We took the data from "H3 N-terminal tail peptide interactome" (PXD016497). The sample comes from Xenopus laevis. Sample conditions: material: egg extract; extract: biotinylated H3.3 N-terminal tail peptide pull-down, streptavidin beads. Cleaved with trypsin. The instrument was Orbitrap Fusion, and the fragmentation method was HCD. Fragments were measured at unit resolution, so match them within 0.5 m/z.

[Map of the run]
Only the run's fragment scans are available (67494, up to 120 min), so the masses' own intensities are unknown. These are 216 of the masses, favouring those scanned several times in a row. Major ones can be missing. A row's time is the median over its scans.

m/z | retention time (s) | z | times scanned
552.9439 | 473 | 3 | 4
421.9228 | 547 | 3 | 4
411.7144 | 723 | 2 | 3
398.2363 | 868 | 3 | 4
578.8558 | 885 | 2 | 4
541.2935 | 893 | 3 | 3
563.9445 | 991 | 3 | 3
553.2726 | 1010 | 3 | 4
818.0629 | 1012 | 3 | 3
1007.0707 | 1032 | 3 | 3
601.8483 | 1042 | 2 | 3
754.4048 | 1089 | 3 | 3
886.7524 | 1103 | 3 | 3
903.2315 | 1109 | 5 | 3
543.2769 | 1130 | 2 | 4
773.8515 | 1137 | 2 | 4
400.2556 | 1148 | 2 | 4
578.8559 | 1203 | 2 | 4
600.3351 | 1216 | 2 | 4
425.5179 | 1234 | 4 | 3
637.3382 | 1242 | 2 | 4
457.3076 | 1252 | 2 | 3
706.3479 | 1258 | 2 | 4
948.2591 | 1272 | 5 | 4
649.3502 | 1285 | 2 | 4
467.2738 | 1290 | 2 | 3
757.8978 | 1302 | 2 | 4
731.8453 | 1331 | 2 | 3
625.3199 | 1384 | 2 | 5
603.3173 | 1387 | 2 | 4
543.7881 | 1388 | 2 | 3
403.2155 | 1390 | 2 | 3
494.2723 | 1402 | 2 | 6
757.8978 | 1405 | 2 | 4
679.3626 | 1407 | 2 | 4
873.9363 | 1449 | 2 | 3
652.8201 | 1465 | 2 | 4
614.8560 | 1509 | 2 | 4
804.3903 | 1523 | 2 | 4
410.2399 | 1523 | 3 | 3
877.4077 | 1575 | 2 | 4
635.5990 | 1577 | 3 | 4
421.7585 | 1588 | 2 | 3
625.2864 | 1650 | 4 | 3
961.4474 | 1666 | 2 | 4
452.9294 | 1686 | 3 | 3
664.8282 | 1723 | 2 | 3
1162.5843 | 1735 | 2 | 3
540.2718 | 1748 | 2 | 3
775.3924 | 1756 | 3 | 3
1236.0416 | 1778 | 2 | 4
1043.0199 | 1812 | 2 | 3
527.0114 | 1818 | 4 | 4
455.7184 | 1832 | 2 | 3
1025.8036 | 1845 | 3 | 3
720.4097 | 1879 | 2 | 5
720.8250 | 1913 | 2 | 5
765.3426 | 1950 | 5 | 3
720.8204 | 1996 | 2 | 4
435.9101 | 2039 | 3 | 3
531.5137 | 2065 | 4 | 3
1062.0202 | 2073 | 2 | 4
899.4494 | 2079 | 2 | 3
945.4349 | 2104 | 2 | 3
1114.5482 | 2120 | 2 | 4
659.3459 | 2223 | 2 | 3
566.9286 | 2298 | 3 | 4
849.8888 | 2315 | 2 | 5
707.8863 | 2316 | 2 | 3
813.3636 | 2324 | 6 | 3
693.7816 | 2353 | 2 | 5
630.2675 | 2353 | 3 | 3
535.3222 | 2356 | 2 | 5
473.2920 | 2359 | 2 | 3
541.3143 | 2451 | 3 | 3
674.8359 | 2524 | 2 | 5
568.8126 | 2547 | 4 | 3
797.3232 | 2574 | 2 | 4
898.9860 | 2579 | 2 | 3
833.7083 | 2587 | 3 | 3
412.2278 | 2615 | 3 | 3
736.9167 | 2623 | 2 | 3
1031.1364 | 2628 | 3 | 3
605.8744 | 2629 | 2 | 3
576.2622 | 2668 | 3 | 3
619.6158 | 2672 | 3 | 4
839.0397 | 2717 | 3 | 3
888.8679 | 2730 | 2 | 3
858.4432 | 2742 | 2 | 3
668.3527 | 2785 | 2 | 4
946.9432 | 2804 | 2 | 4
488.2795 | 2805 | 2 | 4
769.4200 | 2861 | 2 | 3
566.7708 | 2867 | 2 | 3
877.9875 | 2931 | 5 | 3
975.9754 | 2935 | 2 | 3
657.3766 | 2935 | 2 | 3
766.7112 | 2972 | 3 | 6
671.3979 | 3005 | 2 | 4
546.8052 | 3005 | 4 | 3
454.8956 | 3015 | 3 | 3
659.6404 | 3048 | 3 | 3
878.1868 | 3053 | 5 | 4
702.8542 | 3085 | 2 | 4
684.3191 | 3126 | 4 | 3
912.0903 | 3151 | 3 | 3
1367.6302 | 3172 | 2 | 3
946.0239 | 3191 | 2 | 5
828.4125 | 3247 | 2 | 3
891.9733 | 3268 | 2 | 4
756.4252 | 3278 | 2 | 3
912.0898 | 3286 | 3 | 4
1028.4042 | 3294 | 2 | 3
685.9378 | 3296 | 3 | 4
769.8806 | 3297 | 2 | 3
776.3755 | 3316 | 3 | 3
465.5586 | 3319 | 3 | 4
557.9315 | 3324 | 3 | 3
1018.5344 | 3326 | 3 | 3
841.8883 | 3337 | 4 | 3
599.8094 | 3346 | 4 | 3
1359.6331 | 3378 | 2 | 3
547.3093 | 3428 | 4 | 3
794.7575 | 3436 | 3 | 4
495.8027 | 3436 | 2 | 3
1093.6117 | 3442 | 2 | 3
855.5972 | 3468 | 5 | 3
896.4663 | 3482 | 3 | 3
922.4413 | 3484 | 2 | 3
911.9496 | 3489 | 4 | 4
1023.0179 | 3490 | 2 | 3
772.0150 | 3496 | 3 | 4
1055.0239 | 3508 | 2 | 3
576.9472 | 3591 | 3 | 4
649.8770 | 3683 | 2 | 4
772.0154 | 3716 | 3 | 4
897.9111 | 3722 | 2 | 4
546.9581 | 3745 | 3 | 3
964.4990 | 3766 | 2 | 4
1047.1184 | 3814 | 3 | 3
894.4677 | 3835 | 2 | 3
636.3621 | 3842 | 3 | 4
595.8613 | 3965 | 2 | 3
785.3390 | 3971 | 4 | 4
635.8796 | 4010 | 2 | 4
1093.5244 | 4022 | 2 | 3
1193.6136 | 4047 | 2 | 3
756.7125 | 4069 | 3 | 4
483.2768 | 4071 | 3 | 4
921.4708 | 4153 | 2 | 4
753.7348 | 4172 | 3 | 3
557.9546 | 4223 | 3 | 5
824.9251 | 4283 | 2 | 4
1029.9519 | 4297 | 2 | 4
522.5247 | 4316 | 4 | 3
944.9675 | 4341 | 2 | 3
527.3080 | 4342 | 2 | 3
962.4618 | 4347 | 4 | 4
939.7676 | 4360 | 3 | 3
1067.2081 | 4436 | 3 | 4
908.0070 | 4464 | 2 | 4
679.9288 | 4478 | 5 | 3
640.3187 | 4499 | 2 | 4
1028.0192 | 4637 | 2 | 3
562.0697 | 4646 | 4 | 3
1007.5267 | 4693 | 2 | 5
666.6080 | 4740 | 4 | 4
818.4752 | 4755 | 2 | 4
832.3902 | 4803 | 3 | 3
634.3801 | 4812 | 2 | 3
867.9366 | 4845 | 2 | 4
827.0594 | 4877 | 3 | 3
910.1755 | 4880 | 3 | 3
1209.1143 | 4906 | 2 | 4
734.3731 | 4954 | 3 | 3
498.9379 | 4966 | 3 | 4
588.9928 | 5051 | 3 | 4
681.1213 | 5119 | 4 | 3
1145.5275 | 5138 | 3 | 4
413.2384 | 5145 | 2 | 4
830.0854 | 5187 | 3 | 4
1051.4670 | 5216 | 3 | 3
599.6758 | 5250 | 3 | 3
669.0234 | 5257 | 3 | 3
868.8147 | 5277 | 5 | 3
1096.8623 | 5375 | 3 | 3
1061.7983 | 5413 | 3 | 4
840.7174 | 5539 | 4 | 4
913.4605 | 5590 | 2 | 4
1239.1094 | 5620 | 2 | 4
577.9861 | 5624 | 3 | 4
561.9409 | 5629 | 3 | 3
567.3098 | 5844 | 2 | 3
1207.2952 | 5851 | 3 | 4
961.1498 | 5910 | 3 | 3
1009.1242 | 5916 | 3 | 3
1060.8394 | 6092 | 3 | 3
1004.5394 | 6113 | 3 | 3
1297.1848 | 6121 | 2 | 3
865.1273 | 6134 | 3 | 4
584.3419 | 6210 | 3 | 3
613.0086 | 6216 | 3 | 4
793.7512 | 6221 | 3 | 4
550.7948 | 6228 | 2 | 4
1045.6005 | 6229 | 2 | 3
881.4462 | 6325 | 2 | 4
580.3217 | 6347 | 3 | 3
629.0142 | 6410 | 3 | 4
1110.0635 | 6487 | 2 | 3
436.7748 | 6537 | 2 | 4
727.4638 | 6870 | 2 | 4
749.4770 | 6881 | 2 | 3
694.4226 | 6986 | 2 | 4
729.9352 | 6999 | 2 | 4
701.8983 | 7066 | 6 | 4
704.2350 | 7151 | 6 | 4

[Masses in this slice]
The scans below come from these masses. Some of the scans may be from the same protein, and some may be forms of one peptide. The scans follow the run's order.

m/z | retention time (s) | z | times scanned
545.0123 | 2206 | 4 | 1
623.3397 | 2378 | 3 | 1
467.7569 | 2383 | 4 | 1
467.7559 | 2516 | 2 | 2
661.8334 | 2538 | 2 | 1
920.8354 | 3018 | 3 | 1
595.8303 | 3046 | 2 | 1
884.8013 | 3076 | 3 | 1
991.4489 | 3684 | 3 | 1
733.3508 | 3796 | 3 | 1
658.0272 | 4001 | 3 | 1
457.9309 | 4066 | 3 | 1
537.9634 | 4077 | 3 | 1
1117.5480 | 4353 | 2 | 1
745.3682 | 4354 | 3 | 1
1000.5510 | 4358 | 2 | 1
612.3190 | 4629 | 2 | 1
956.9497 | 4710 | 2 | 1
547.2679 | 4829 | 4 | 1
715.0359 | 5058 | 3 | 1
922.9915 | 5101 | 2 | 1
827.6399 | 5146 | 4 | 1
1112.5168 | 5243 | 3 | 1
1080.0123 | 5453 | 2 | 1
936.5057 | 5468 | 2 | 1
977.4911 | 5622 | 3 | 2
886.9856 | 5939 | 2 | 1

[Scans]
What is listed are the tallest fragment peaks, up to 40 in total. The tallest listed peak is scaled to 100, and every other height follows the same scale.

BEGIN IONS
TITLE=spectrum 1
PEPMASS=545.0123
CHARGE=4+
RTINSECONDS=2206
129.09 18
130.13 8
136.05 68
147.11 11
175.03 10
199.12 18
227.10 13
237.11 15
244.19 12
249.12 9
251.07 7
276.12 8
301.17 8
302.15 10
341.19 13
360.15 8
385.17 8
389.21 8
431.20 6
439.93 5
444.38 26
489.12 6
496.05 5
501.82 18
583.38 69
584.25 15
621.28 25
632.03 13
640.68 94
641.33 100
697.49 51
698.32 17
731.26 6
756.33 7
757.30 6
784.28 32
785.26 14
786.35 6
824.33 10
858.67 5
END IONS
Matched peaks:
136.05 → imm(Y)
175.03 → y1+
237.11 → b2+
360.15 → y3+
389.21 → y9+++
444.38 → y7++
489.12 → y4+
501.82 → y8++
583.38 → y9++
621.28 → b6+
640.68 → y10++
697.49 → y11++
731.26 → y6+
756.33 → a7+
784.28 → b7+
785.26 → b7+ isotope
Shortlist:
#1 VHPETGYIDYDRLEENAR (99%)

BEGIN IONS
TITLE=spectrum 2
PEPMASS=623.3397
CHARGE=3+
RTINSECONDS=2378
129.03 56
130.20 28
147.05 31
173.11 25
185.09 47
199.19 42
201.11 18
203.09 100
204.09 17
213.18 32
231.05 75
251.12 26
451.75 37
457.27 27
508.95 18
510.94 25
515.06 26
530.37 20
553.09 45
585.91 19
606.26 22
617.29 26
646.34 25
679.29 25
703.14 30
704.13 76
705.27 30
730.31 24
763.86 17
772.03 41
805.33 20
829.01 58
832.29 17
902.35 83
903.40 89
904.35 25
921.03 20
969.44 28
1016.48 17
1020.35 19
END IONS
Matched peaks:
129.03 → y1-H2O+
147.05 → y1+
185.09 → a2+
213.18 → b2+
515.06 → y13+++
530.37 → y9++
585.91 → y15+++
617.29 → y5+
646.34 → y11++
703.14 → y12++
730.31 → y6+
772.03 → y13++
Shortlist:
#1 IVLHNTMESLLQRGEK (99%)

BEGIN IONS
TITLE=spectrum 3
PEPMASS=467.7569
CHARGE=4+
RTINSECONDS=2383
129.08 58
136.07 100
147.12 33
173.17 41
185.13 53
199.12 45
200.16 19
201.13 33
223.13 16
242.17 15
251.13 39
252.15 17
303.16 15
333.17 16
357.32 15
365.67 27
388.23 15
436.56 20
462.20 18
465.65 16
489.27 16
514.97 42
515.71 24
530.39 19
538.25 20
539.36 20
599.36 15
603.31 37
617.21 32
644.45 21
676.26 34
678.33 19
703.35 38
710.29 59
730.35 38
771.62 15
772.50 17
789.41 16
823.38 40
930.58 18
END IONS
Same neutral mass as scan 2, in a different charge state and at about the same time. Recurring here: that scan's y1+, y5+, y6+, y9++, y12++ and y13+++.
Matched peaks:
129.08 → y1-H2O+
147.12 → y1+
185.13 → a2+
333.17 → y3+
365.67 → y6++
465.65 → y8++
489.27 → y4+
514.97 → y13+++
530.39 → y9++
599.36 → y5-H2O+
617.21 → y5+
678.33 → b6+
703.35 → y12++
730.35 → y6+
930.58 → y8+
Shortlist:
#1 IVLHNTMESLLQRGEK (99%)

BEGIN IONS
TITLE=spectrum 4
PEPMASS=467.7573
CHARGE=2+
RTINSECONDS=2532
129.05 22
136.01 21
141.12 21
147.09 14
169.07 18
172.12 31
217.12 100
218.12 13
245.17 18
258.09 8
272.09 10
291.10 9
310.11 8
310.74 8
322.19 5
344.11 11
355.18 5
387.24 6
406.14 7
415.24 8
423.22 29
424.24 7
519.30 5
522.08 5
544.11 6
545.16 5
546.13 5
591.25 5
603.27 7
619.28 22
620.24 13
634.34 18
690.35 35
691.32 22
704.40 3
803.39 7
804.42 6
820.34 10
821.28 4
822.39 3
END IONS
Matched peaks:
129.05 → y1-H2O+
147.09 → y1+
217.12 → a2+
245.17 → b2+
258.09 → y2-H2O+
310.11 → y5++
406.14 → y3-NH3+
423.22 → y3+
424.24 → y3+ isotope
619.28 → y5+
690.35 → y6+
803.39 → y7+
Shortlist:
#1 MIAPVFEK (99%)

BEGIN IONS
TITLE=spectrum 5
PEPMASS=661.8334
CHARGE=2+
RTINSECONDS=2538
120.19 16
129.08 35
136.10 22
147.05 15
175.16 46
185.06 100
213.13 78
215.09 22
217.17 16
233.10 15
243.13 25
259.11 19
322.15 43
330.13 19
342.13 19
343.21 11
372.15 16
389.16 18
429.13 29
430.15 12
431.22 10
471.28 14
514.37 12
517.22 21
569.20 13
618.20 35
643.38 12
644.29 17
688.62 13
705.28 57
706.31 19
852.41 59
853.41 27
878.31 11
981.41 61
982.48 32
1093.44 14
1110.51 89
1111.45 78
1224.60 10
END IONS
Matched peaks:
120.19 → imm(F)
175.16 → y1+
185.06 → a2+
213.13 → b2+
342.13 → b3+
372.15 → y3-NH3+
389.16 → y3+
471.28 → b4+
517.22 → y4+
618.20 → y5+
705.28 → y6+
706.31 → y6+ isotope
852.41 → y7+
853.41 → y7+ isotope
981.41 → y8+
982.48 → y8+ isotope
1093.44 → y9-NH3+
1110.51 → y9+
1111.45 → y9+ isotope
Shortlist:
#1 VLEEFSTQVDR (99%)

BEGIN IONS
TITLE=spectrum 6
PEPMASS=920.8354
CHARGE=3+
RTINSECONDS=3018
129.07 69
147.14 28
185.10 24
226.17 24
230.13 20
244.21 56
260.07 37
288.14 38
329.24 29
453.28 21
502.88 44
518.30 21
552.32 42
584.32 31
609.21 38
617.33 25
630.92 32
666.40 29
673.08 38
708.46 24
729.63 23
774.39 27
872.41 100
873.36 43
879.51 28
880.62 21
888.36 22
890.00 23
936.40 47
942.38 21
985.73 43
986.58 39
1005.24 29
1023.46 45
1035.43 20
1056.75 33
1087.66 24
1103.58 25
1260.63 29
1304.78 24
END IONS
Matched peaks:
129.07 → y1-H2O+
147.14 → y1+
453.28 → b8++
502.88 → b9++
518.30 → y5+
552.32 → b10++
609.21 → b11++
617.33 → y6+
673.08 → b12++
729.63 → b13++
872.41 → y9+
873.36 → y9+ isotope
888.36 → b16++ or b8-NH3+
1035.43 → y20++
1087.66 → y11+
1103.58 → b10+
Shortlist:
#1 LSEKHPNVVVIQLDTTNPASVNASVK (99%)

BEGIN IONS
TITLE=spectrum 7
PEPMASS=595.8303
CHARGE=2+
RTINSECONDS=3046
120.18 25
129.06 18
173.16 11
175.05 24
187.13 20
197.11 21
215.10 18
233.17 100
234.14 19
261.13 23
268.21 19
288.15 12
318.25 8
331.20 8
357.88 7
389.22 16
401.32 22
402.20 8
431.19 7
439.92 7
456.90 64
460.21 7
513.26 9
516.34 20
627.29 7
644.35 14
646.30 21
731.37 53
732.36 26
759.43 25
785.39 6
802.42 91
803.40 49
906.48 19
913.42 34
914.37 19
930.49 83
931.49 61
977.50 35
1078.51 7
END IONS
Matched peaks:
175.05 → y1+
233.17 → a2+
261.13 → b2+
288.15 → y2+
389.22 → b3+
401.32 → y3+
402.20 → y3+ isotope
456.90 → y8-H2O++
460.21 → b4+
513.26 → y9-H2O++
516.34 → y4+
627.29 → y5-NH3+
644.35 → y5+
731.37 → y6+
732.36 → y6+ isotope
785.39 → y7-NH3+
802.42 → y7+
803.40 → y7+ isotope
913.42 → y8-NH3+
914.37 → y8-NH3+ isotope
930.49 → y8+
931.49 → y8+ isotope
Shortlist:
#1 FLQASQDLLR (99%)

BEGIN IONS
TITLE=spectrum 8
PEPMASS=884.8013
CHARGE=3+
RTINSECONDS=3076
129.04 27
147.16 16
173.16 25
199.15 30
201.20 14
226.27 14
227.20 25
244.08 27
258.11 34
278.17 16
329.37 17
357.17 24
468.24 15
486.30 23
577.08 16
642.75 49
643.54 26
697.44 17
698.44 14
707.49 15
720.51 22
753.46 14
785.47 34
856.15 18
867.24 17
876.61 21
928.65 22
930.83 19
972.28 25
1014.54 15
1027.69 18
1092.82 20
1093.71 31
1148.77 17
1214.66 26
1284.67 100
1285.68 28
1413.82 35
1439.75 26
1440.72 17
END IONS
Matched peaks:
129.04 → y1-H2O+
147.16 → y1+
199.15 → a2+
227.20 → b2+
244.08 → y2-NH3+
468.24 → b4+
720.51 → y14++
928.65 → y18++
972.28 → y19++
1014.54 → y9+
1092.82 → y21++
1214.66 → y11+
1439.75 → y14+
1440.72 → y14+ isotope
Shortlist:
#1 LLLQNQSSTNNPGASIALARPNMNK (90%)

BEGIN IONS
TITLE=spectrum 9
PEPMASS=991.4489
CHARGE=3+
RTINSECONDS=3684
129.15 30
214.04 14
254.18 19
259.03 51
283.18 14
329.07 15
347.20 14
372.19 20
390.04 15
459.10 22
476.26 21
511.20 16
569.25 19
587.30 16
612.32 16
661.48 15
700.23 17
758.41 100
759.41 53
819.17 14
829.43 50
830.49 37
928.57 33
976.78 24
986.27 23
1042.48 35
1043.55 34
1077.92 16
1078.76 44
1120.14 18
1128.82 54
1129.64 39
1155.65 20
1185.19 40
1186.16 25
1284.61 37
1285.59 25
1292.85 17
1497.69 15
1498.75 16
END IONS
Matched peaks: nothing assigned
Shortlist: none found

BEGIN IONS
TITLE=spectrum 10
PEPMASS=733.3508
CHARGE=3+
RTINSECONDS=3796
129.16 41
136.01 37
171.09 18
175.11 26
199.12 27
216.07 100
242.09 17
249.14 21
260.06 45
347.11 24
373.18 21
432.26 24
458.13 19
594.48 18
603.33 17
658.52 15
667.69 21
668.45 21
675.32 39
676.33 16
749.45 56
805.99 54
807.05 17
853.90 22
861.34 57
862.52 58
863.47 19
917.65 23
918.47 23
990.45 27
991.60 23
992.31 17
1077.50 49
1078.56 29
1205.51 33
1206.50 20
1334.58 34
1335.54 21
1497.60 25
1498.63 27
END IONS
Matched peaks:
136.01 → imm(Y)
175.11 → y1+
199.12 → b2-NH3+
216.07 → b2+
347.11 → b3+
432.26 → y3+
458.13 → b4-NH3+
594.48 → y9-H2O++
603.33 → y9++
667.69 → y10++
675.32 → y5+
676.33 → y5+ isotope
749.45 → y11++
805.99 → y12++
853.90 → y13-NH3++ or y13-H2O++
861.34 → y6+
862.52 → y13++
917.65 → y14-H2O++
990.45 → y7+
992.31 → y15++
1077.50 → y8+
1078.56 → y8+ isotope
1205.51 → y9+
1206.50 → y9+ isotope
1334.58 → y10+
1335.54 → y10+ isotope
1497.60 → y11+
1498.63 → y11+ isotope
Shortlist:
#1 TNMQLLYEQSEWGWKER (99%)

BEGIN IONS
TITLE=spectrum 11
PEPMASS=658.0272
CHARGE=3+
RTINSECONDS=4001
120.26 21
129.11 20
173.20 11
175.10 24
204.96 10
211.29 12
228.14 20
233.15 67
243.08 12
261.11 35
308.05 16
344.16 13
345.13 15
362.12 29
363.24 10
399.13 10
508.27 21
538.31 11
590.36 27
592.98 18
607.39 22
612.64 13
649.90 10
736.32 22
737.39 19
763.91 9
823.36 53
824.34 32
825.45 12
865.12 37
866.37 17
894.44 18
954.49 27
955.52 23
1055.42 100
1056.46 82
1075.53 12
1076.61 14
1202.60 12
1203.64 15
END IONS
Matched peaks:
120.26 → imm(F)
129.11 → y1-H2O+
228.14 → b2+
538.31 → y10++
590.36 → y5+
1075.53 → y10+
Shortlist:
#1 VQAANQLGDPLGAFPAFKK (90%)

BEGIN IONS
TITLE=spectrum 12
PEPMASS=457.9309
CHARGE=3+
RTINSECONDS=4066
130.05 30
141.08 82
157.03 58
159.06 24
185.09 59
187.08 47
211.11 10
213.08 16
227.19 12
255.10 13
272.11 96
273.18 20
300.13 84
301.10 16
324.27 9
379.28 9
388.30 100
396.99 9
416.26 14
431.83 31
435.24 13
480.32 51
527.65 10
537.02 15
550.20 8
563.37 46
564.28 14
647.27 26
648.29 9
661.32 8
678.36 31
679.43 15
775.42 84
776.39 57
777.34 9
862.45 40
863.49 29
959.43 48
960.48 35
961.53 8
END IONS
Matched peaks:
130.05 → y1-NH3+
159.06 → imm(W)
272.11 → a2+
300.13 → b2+
379.28 → y6-H2O++
388.30 → y6++
416.26 → y3+
431.83 → y7++
480.32 → y8++
537.02 → y9++
563.37 → y4+
564.28 → y4+ isotope
661.32 → y5-NH3+
678.36 → y5+
679.43 → y5+ isotope
775.42 → y6+
862.45 → y7+
959.43 → y8+
960.48 → y8+ isotope
Shortlist:
#1 LWIPSPDFIRK (99%)

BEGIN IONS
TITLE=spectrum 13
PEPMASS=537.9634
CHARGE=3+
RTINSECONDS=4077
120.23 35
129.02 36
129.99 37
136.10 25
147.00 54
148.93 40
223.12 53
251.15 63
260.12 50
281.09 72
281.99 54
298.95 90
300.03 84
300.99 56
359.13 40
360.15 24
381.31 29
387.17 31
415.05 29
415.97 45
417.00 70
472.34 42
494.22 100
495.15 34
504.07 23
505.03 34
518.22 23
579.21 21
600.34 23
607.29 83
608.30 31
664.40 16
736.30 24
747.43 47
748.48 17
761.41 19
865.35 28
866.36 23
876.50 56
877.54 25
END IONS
Matched peaks:
120.23 → imm(F)
129.02 → y1-H2O+
147.00 → y1+
223.12 → a2+
251.15 → b2+
260.12 → y2+
359.13 → y3+
472.34 → y4+
494.22 → b4+
495.15 → b4+ isotope
579.21 → a5+
600.34 → y5+
607.29 → b5+
608.30 → b5+ isotope
736.30 → b6+
747.43 → y6+
748.48 → y6+ isotope
865.35 → b7+
876.50 → y7+
877.54 → y7+ isotope
Shortlist:
#1 HIENLEEFQLVLK (99%)

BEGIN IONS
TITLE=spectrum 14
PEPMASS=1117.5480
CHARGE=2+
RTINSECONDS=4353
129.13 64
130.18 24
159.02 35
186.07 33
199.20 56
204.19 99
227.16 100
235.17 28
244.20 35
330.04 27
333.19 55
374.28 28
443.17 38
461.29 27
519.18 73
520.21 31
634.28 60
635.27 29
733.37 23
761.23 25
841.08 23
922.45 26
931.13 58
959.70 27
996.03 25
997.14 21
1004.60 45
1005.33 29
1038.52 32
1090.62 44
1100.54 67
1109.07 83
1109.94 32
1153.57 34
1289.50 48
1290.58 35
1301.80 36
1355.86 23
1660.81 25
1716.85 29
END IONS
Matched peaks:
129.13 → y1-H2O+
159.02 → imm(W)
186.07 → y2-H2O+
199.20 → a2+
204.19 → y2+
227.16 → b2+
333.19 → y3+
374.28 → b3+
443.17 → b4-H2O+
461.29 → b4+
519.18 → y4+
520.21 → y4+ isotope
634.28 → y5+
635.27 → y5+ isotope
733.37 → y6+
931.13 → y16++
1004.60 → y17++
1038.52 → y9+
1289.50 → y11+
1290.58 → y11+ isotope
1660.81 → y14+
Shortlist:
#1 IIFSLNEQHNGTFVDWEGK (99%)

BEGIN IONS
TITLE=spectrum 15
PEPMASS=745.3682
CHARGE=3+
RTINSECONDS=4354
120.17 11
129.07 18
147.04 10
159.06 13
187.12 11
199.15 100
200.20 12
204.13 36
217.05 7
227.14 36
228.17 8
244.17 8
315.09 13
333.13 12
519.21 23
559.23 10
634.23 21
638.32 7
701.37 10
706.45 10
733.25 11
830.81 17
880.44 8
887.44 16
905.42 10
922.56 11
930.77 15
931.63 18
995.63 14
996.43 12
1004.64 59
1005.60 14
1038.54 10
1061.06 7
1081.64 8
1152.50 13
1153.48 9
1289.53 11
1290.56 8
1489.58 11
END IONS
Same neutral mass as scan 14, at another charge and at about the same time. Shared peaks include that scan's y3+, y4+, y5+, y6+, y9+, y11+, y16++ and y17++.
Matched peaks:
120.17 → imm(F)
129.07 → y1-H2O+
147.04 → y1+
159.06 → imm(W)
187.12 → y2-NH3+
199.15 → a2+
204.13 → y2+
227.14 → b2+
315.09 → y3-H2O+
333.13 → y3+
519.21 → y4+
634.23 → y5+
733.25 → y6+
830.81 → y14++
880.44 → y7+
887.44 → y15++
930.77 → y16++
995.63 → y17-H2O++
1004.64 → y17++
1038.54 → y9+
1061.06 → y18++
1152.50 → y10+
1153.48 → y10+ isotope
1289.53 → y11+
1290.56 → y11+ isotope
Shortlist:
#1 IIFSLNEQHNGTFVDWEGK (99%)

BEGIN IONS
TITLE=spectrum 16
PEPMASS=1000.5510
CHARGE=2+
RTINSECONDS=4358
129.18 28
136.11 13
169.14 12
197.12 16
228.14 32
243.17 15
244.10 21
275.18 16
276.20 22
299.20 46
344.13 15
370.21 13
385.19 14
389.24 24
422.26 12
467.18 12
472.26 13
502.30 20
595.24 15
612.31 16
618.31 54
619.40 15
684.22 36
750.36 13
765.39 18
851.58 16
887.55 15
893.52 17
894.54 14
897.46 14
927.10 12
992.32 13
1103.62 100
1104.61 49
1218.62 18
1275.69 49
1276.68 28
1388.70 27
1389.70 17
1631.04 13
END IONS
Matched peaks:
129.18 → y1-H2O+
228.14 → b2+
275.18 → y2+
299.20 → b3+
370.21 → b4+
422.26 → y3+
467.18 → b5-NH3+
595.24 → b6-NH3+
612.31 → b6+
618.31 → y5+
619.40 → y5+ isotope
765.39 → b8-NH3+ or y6+
851.58 → y16++
893.52 → y8+
897.46 → b9+
992.32 → p-NH3++
1103.62 → y10+
1104.61 → y10+ isotope
1218.62 → y11+
1275.69 → y12+
1276.68 → y12+ isotope
1388.70 → y13+
1389.70 → y13+ isotope
1631.04 → y15+
Shortlist:
#1 VQAANQLGDPLGAFPVFKK (99%)

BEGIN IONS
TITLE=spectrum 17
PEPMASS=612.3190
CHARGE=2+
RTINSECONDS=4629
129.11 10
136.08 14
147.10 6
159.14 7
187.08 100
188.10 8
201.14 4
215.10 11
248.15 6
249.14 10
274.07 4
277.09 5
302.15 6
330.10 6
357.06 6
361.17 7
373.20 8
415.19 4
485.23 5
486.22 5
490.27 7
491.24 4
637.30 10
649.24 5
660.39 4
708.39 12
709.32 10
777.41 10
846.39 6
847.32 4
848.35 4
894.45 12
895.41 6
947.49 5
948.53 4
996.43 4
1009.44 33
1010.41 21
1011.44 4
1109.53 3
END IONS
Matched peaks:
129.11 → y1-H2O+
147.10 → y1+
159.14 → imm(W)
187.08 → a2+
215.10 → b2+
248.15 → y2+
302.15 → a3+
330.10 → b3+
361.17 → y3+
490.27 → y4+
637.30 → y5+
708.39 → y6+
894.45 → y7+
895.41 → y7+ isotope
1009.44 → y8+
1010.41 → y8+ isotope
Shortlist:
#1 TIDWAFELTK (99%)

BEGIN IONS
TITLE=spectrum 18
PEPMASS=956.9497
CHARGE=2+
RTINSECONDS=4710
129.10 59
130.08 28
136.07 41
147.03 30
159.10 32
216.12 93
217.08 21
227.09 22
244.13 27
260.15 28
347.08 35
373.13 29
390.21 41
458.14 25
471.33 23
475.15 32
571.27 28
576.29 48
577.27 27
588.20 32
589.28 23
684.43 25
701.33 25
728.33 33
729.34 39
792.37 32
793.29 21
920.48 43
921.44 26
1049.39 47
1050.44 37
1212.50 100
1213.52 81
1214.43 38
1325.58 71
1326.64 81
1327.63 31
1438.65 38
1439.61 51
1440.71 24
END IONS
Relative to scan 10, the neutral mass is about 285.15 Da lighter. Recurring here: that scan's b2+ and b3+. Shifted by that mass: scan 10's y3+ to 147.03 (y1+ here), y5+ to 390.21 (y3+ here), y6+ to 576.29 (y4+ here), y8+ to 792.37 (y6+ here), y9+ to 920.48 (y7+ here).
Matched peaks:
129.10 → y1-H2O+
136.07 → imm(Y)
147.03 → y1+
159.10 → imm(W)
216.12 → b2+
347.08 → b3+
373.13 → y3-NH3+
390.21 → y3+
458.14 → b4-NH3+
475.15 → b4+
571.27 → b5-NH3+
576.29 → y4+
588.20 → b5+
684.43 → b6-NH3+
701.33 → b6+
792.37 → y6+
793.29 → y6+ isotope
920.48 → y7+
921.44 → y7+ isotope
1049.39 → y8+
1050.44 → y8+ isotope
1212.50 → y9+
1213.52 → y9+ isotope
1325.58 → y10+
1438.65 → y11+
Shortlist:
#1 TNMQLLYEQSEWGWK (99%)

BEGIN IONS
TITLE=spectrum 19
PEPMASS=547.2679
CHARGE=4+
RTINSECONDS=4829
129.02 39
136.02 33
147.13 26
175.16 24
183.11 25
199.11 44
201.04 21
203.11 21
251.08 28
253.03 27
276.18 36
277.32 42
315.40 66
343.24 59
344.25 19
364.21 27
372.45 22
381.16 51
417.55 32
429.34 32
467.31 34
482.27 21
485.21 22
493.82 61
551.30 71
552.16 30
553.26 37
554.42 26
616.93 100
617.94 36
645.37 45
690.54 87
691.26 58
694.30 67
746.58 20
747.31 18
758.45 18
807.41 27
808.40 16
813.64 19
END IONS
Matched peaks:
175.16 → y1+
253.03 → b2+
315.40 → y6++
364.21 → b3-NH3+
381.16 → b3+
429.34 → y8++
493.82 → y9++
551.30 → y10++
616.93 → y11++
645.37 → y17+++
690.54 → y12++
691.26 → y18+++
694.30 → b6+
747.31 → y13++
807.41 → b7+
808.40 → b7+ isotope
Shortlist:
#1 DHQPCIIFMDEIDAIGGRR (99%)

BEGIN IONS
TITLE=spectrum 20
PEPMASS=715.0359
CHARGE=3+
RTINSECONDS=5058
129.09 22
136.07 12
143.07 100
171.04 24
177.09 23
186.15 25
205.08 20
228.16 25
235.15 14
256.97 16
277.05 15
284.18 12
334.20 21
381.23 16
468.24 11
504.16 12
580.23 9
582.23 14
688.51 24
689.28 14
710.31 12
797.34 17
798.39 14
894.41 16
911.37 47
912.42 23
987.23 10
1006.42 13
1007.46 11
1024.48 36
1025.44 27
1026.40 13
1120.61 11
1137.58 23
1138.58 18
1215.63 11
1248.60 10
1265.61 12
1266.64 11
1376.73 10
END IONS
Matched peaks:
129.09 → y1-H2O+
143.07 → a2+
171.04 → b2+
228.16 → b3+
284.18 → y2+
381.23 → y3+
468.24 → y4+
504.16 → b5+
582.23 → y5+
688.51 → y12-H2O++
710.31 → y6+
797.34 → y7+
894.41 → y8-NH3+
911.37 → y8+
912.42 → y8+ isotope
987.23 → y17++
1006.42 → b9+
1024.48 → y9+
1025.44 → y9+ isotope
1137.58 → y10+
1138.58 → y10+ isotope
1215.63 → b11-NH3+
1248.60 → y11-NH3+
1265.61 → y11+
1266.64 → y11+ isotope
Shortlist:
#1 GIGFEFVQQIINSQNSPHK (99%)

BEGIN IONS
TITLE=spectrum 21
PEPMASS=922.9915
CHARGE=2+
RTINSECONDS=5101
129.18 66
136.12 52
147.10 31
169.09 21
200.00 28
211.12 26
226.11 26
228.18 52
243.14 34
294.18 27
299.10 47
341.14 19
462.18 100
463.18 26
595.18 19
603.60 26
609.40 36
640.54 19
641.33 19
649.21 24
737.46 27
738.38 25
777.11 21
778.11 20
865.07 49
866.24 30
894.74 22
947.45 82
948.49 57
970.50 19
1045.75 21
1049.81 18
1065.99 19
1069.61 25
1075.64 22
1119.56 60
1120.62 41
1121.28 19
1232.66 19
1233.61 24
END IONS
Matched peaks:
129.18 → y1-H2O+
147.10 → y1+
200.00 → a2+
211.12 → b2-NH3+
228.18 → b2+
294.18 → y2+
299.10 → b3+
462.18 → y4+
463.18 → y4+ isotope
595.18 → b6-NH3+
609.40 → y5+
737.46 → y7+
947.45 → y9+
948.49 → y9+ isotope
1119.56 → y11+
1120.62 → y11+ isotope
1232.66 → y12+
Shortlist:
#1 VQAANQLGDPLGAFPAFK selected as M+1 (99%)

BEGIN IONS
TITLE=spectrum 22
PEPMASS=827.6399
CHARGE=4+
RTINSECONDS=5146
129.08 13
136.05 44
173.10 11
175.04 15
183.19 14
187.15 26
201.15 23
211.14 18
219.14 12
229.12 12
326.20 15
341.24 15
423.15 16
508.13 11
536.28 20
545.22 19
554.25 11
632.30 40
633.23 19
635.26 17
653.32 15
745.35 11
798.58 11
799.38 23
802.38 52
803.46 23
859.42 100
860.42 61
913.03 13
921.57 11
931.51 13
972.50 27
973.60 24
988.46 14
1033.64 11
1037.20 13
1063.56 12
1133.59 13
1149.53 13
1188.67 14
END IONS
Matched peaks:
136.05 → imm(Y)
175.04 → y1+
201.15 → a2+
211.14 → b2-H2O+
229.12 → b2+
423.15 → b4-H2O+
536.28 → b5-H2O+
545.22 → y4+
554.25 → b5+
632.30 → y5+
633.23 → y5+ isotope
635.26 → b6-H2O+
653.32 → b6+
745.35 → y6+
802.38 → y7+
803.46 → y7+ isotope
859.42 → y8+
860.42 → y8+ isotope
972.50 → y9+
1188.67 → y11+
Shortlist:
#1 EVDPLVYNMSHEDPGSVSYSEIGGLSEQIR (90%)

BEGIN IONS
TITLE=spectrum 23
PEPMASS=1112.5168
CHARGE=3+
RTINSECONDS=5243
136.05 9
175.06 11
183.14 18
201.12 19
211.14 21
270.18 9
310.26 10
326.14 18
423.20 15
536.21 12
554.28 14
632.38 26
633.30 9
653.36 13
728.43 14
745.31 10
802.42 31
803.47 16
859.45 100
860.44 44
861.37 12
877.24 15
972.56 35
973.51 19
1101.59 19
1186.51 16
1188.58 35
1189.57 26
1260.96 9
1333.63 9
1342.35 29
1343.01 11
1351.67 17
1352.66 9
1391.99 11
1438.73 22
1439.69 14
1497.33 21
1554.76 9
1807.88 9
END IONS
Matched peaks:
136.05 → imm(Y)
175.06 → y1+
201.12 → a2+
211.14 → b2-H2O+
270.18 → y2-H2O+
326.14 → b3-H2O+
423.20 → b4-H2O+
536.21 → b5-H2O+
554.28 → b5+
632.38 → y5+
633.30 → y5+ isotope
653.36 → b6+
728.43 → y6-NH3+
745.31 → y6+
802.42 → y7+
803.47 → y7+ isotope
859.45 → y8+
860.44 → y8+ isotope
972.56 → y9+
973.51 → y9+ isotope
1101.59 → y10+
1188.58 → y11+
1189.57 → y11+ isotope
1260.96 → y23++
1342.35 → y24++
1351.67 → y12+
1391.99 → y25++
1438.73 → y13+
1439.69 → y13+ isotope
Shortlist:
#1 EVDPLVYNMSHEDPGDVSYSEIGGLSEQIR (90%)

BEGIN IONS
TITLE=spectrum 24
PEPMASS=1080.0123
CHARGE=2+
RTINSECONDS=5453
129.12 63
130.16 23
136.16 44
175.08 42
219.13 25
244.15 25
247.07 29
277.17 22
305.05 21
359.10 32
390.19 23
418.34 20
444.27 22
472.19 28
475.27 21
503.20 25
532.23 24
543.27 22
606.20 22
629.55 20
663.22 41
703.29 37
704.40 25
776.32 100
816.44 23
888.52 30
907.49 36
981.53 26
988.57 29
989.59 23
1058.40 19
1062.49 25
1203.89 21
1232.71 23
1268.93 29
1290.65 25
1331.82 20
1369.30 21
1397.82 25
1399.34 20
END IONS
Matched peaks: nothing assigned
Shortlist: unassigned

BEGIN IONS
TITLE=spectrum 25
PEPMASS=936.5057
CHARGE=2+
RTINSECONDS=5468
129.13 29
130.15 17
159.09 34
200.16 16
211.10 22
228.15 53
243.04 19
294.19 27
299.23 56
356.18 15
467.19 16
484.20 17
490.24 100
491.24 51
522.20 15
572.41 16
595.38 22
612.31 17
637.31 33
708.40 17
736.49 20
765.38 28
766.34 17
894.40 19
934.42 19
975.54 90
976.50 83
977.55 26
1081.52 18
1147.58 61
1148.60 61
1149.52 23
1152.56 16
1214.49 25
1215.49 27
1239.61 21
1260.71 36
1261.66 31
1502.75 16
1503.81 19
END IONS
Relative to scan 16, the neutral mass is about 128.09 Da lighter. Shared peaks include that scan's b2+, b3+ and b6+. Moved by the same mass: scan 16's y3+ to 294.19 (y2+ here), y5+ to 490.24 (y4+ here), y10+ to 975.54 (y9+ here), y12+ to 1147.58 (y11+ here), y13+ to 1260.71 (y12+ here).
Matched peaks:
129.13 → y1-H2O+
200.16 → a2+
211.10 → b2-NH3+
228.15 → b2+
294.19 → y2+
299.23 → b3+
467.19 → b5-NH3+
484.20 → b5+
490.24 → y4+
595.38 → b6-NH3+
612.31 → b6+
637.31 → y5+
708.40 → y6+
765.38 → y7+ or b8-NH3+
975.54 → y9+
1147.58 → y11+
1260.71 → y12+
1261.66 → y12+ isotope
1502.75 → y14+
Shortlist:
#1 VQAANQLGDPLGAFPVFK (99%)

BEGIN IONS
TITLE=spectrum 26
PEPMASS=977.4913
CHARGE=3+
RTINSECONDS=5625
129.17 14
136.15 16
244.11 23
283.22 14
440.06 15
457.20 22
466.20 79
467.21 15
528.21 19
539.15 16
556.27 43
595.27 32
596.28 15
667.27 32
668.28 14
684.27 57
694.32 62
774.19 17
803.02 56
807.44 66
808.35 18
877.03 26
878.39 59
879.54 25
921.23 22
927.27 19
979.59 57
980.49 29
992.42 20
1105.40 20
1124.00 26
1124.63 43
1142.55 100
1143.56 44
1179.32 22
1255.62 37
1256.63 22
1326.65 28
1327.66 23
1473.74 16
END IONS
Matched peaks:
136.15 → imm(Y)
244.11 → b2+
440.06 → b4-NH3+ or y8++
457.20 → b4+
466.20 → y4+
467.21 → y4+ isotope
528.21 → a5+
539.15 → b5-NH3+
556.27 → b5+
595.27 → y5+
596.28 → y5+ isotope
667.27 → b6-NH3+
668.28 → b6-NH3+ isotope
684.27 → b6+
694.32 → y6+
803.02 → b15++
807.44 → y7+
808.35 → y7+ isotope
878.39 → y8+
879.54 → y8+ isotope
979.59 → y9+
980.49 → y9+ isotope
1124.00 → y21++
1142.55 → y10+
1143.56 → y10+ isotope
1255.62 → y11+
1256.63 → y11+ isotope
1326.65 → y12+
1327.66 → y12+ isotope
1473.74 → y13+
Shortlist:
#1 WGVNVQPYSGSPANFAIYTALVEPHGR (99%)

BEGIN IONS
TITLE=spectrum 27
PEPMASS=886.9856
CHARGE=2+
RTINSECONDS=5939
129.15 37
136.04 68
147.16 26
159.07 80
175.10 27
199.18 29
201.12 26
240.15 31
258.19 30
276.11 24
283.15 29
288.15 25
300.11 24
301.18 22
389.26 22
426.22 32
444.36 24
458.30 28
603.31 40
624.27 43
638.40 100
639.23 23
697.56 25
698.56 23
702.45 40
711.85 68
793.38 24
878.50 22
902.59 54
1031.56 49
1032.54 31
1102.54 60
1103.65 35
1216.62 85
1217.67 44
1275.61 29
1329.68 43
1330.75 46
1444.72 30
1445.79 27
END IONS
Matched peaks:
129.15 → a2+
147.16 → y1+
240.15 → b3-H2O+
258.19 → b3+
276.11 → y2+
389.26 → y3+
426.22 → b5-H2O+
603.31 → y5+
702.45 → y6+
902.59 → y8+
1031.56 → y9+
1032.54 → y9+ isotope
1102.54 → y10+
1103.65 → y10+ isotope
1216.62 → y11+
1217.67 → y11+ isotope
1329.68 → y12+
1444.72 → y13+
1445.79 → y13+ isotope
Shortlist:
#1 VGTADLNAESLVTLLEK (99%)

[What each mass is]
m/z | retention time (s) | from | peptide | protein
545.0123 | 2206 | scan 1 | VHPETGYIDYDRLEENAR | shmt1.L
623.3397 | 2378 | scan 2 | IVLHNTMESLLQRGEK | ykt6-b
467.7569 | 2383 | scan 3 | IVLHNTMESLLQRGEK | ykt6-b
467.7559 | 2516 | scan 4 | MIAPVFEK | MGC80314 protein (Q6GQ64)
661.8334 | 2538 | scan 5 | VLEEFSTQVDR | ykt6-b (or a close relative)
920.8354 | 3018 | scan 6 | LSEKHPNVVVIQLDTTNPASVNASVK | MGC131374 protein (Q3KPR2)
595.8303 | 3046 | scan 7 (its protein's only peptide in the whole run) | FLQASQDLLR | Nucleoside diphosphate kinase A2 (P70011) (rests on one peptide)
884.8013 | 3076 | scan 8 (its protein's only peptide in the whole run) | LLLQNQSSTNNPGASIALARPNMNK | inip (rests on one peptide)
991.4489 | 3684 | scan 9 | unknown | -
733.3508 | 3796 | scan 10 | TNMQLLYEQSEWGWKER | naa40
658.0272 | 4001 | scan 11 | VQAANQLGDPLGAFPAFKK | a variant or close relative of naa40
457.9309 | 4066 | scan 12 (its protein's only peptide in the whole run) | LWIPSPDFIRK | mrpl13.S (rests on one peptide)
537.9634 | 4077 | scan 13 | HIENLEEFQLVLK | MGC80314 protein (Q6GQ64)
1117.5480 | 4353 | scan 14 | IIFSLNEQHNGTFVDWEGK | MGC131374 protein (Q3KPR2)
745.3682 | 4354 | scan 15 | IIFSLNEQHNGTFVDWEGK | MGC131374 protein (Q3KPR2)
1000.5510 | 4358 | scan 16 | VQAANQLGDPLGAFPVFKK | naa40
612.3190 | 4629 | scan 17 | TIDWAFELTK | naa40
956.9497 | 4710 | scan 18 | TNMQLLYEQSEWGWK | naa40
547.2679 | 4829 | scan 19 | DHQPCIIFMDEIDAIGGRR | psmc6.L
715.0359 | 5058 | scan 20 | GIGFEFVQQIINSQNSPHK | MGC131374 protein (Q3KPR2)
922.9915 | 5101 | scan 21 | VQAANQLGDPLGAFPAFK selected as M+1 | a variant or close relative of naa40
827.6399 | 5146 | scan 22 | EVDPLVYNMSHEDPGSVSYSEIGGLSEQIR | a variant or close relative of psmc6.L
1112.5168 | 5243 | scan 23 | EVDPLVYNMSHEDPGDVSYSEIGGLSEQIR | psmc6.L
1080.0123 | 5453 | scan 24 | unknown | -
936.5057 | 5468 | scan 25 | VQAANQLGDPLGAFPVFK | naa40
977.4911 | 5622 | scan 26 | WGVNVQPYSGSPANFAIYTALVEPHGR | shmt1.L
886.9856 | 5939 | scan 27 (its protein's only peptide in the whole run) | VGTADLNAESLVTLLEK | ubr1.L (rests on one peptide)

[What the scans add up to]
- Scans 1 and 26: 2 peptides of Serine hydroxymethyltransferase (shmt1.L, Q8AVC0). These scans cover residues 112-138 and 175-192 of its 485 residues.
- Scans 2, 3 and 5: 2 peptides of Synaptobrevin homolog YKT6-B (ykt6-b, Q32N70). These scans cover residues 97-107 and 151-166 of its 198 residues. 1 of the peptides could also come from a close relative.
- Scans 4 and 13: 2 peptides of MGC80314 protein (XB5909790.S, Q6GQ64). These scans cover residues 4-16 and 37-44 of its 105 residues.
- Scans 6, 14, 15 and 20: 3 peptides of MGC131374 protein (MGC147117.S, Q3KPR2). These scans cover residues 17-35, 54-79 and 229-247 of its 251 residues.
- Scans 10, 11, 16, 17, 18, 21 and 25: 7 peptides of N-alpha-acetyltransferase 40 (naa40, Q6NUH2) or of its close relatives.
- Scans 19, 22 and 23: 3 peptides of 26S proteasome regulatory subunit 10B (psmc6.L, A0A1L8F9T2) or of its close relatives.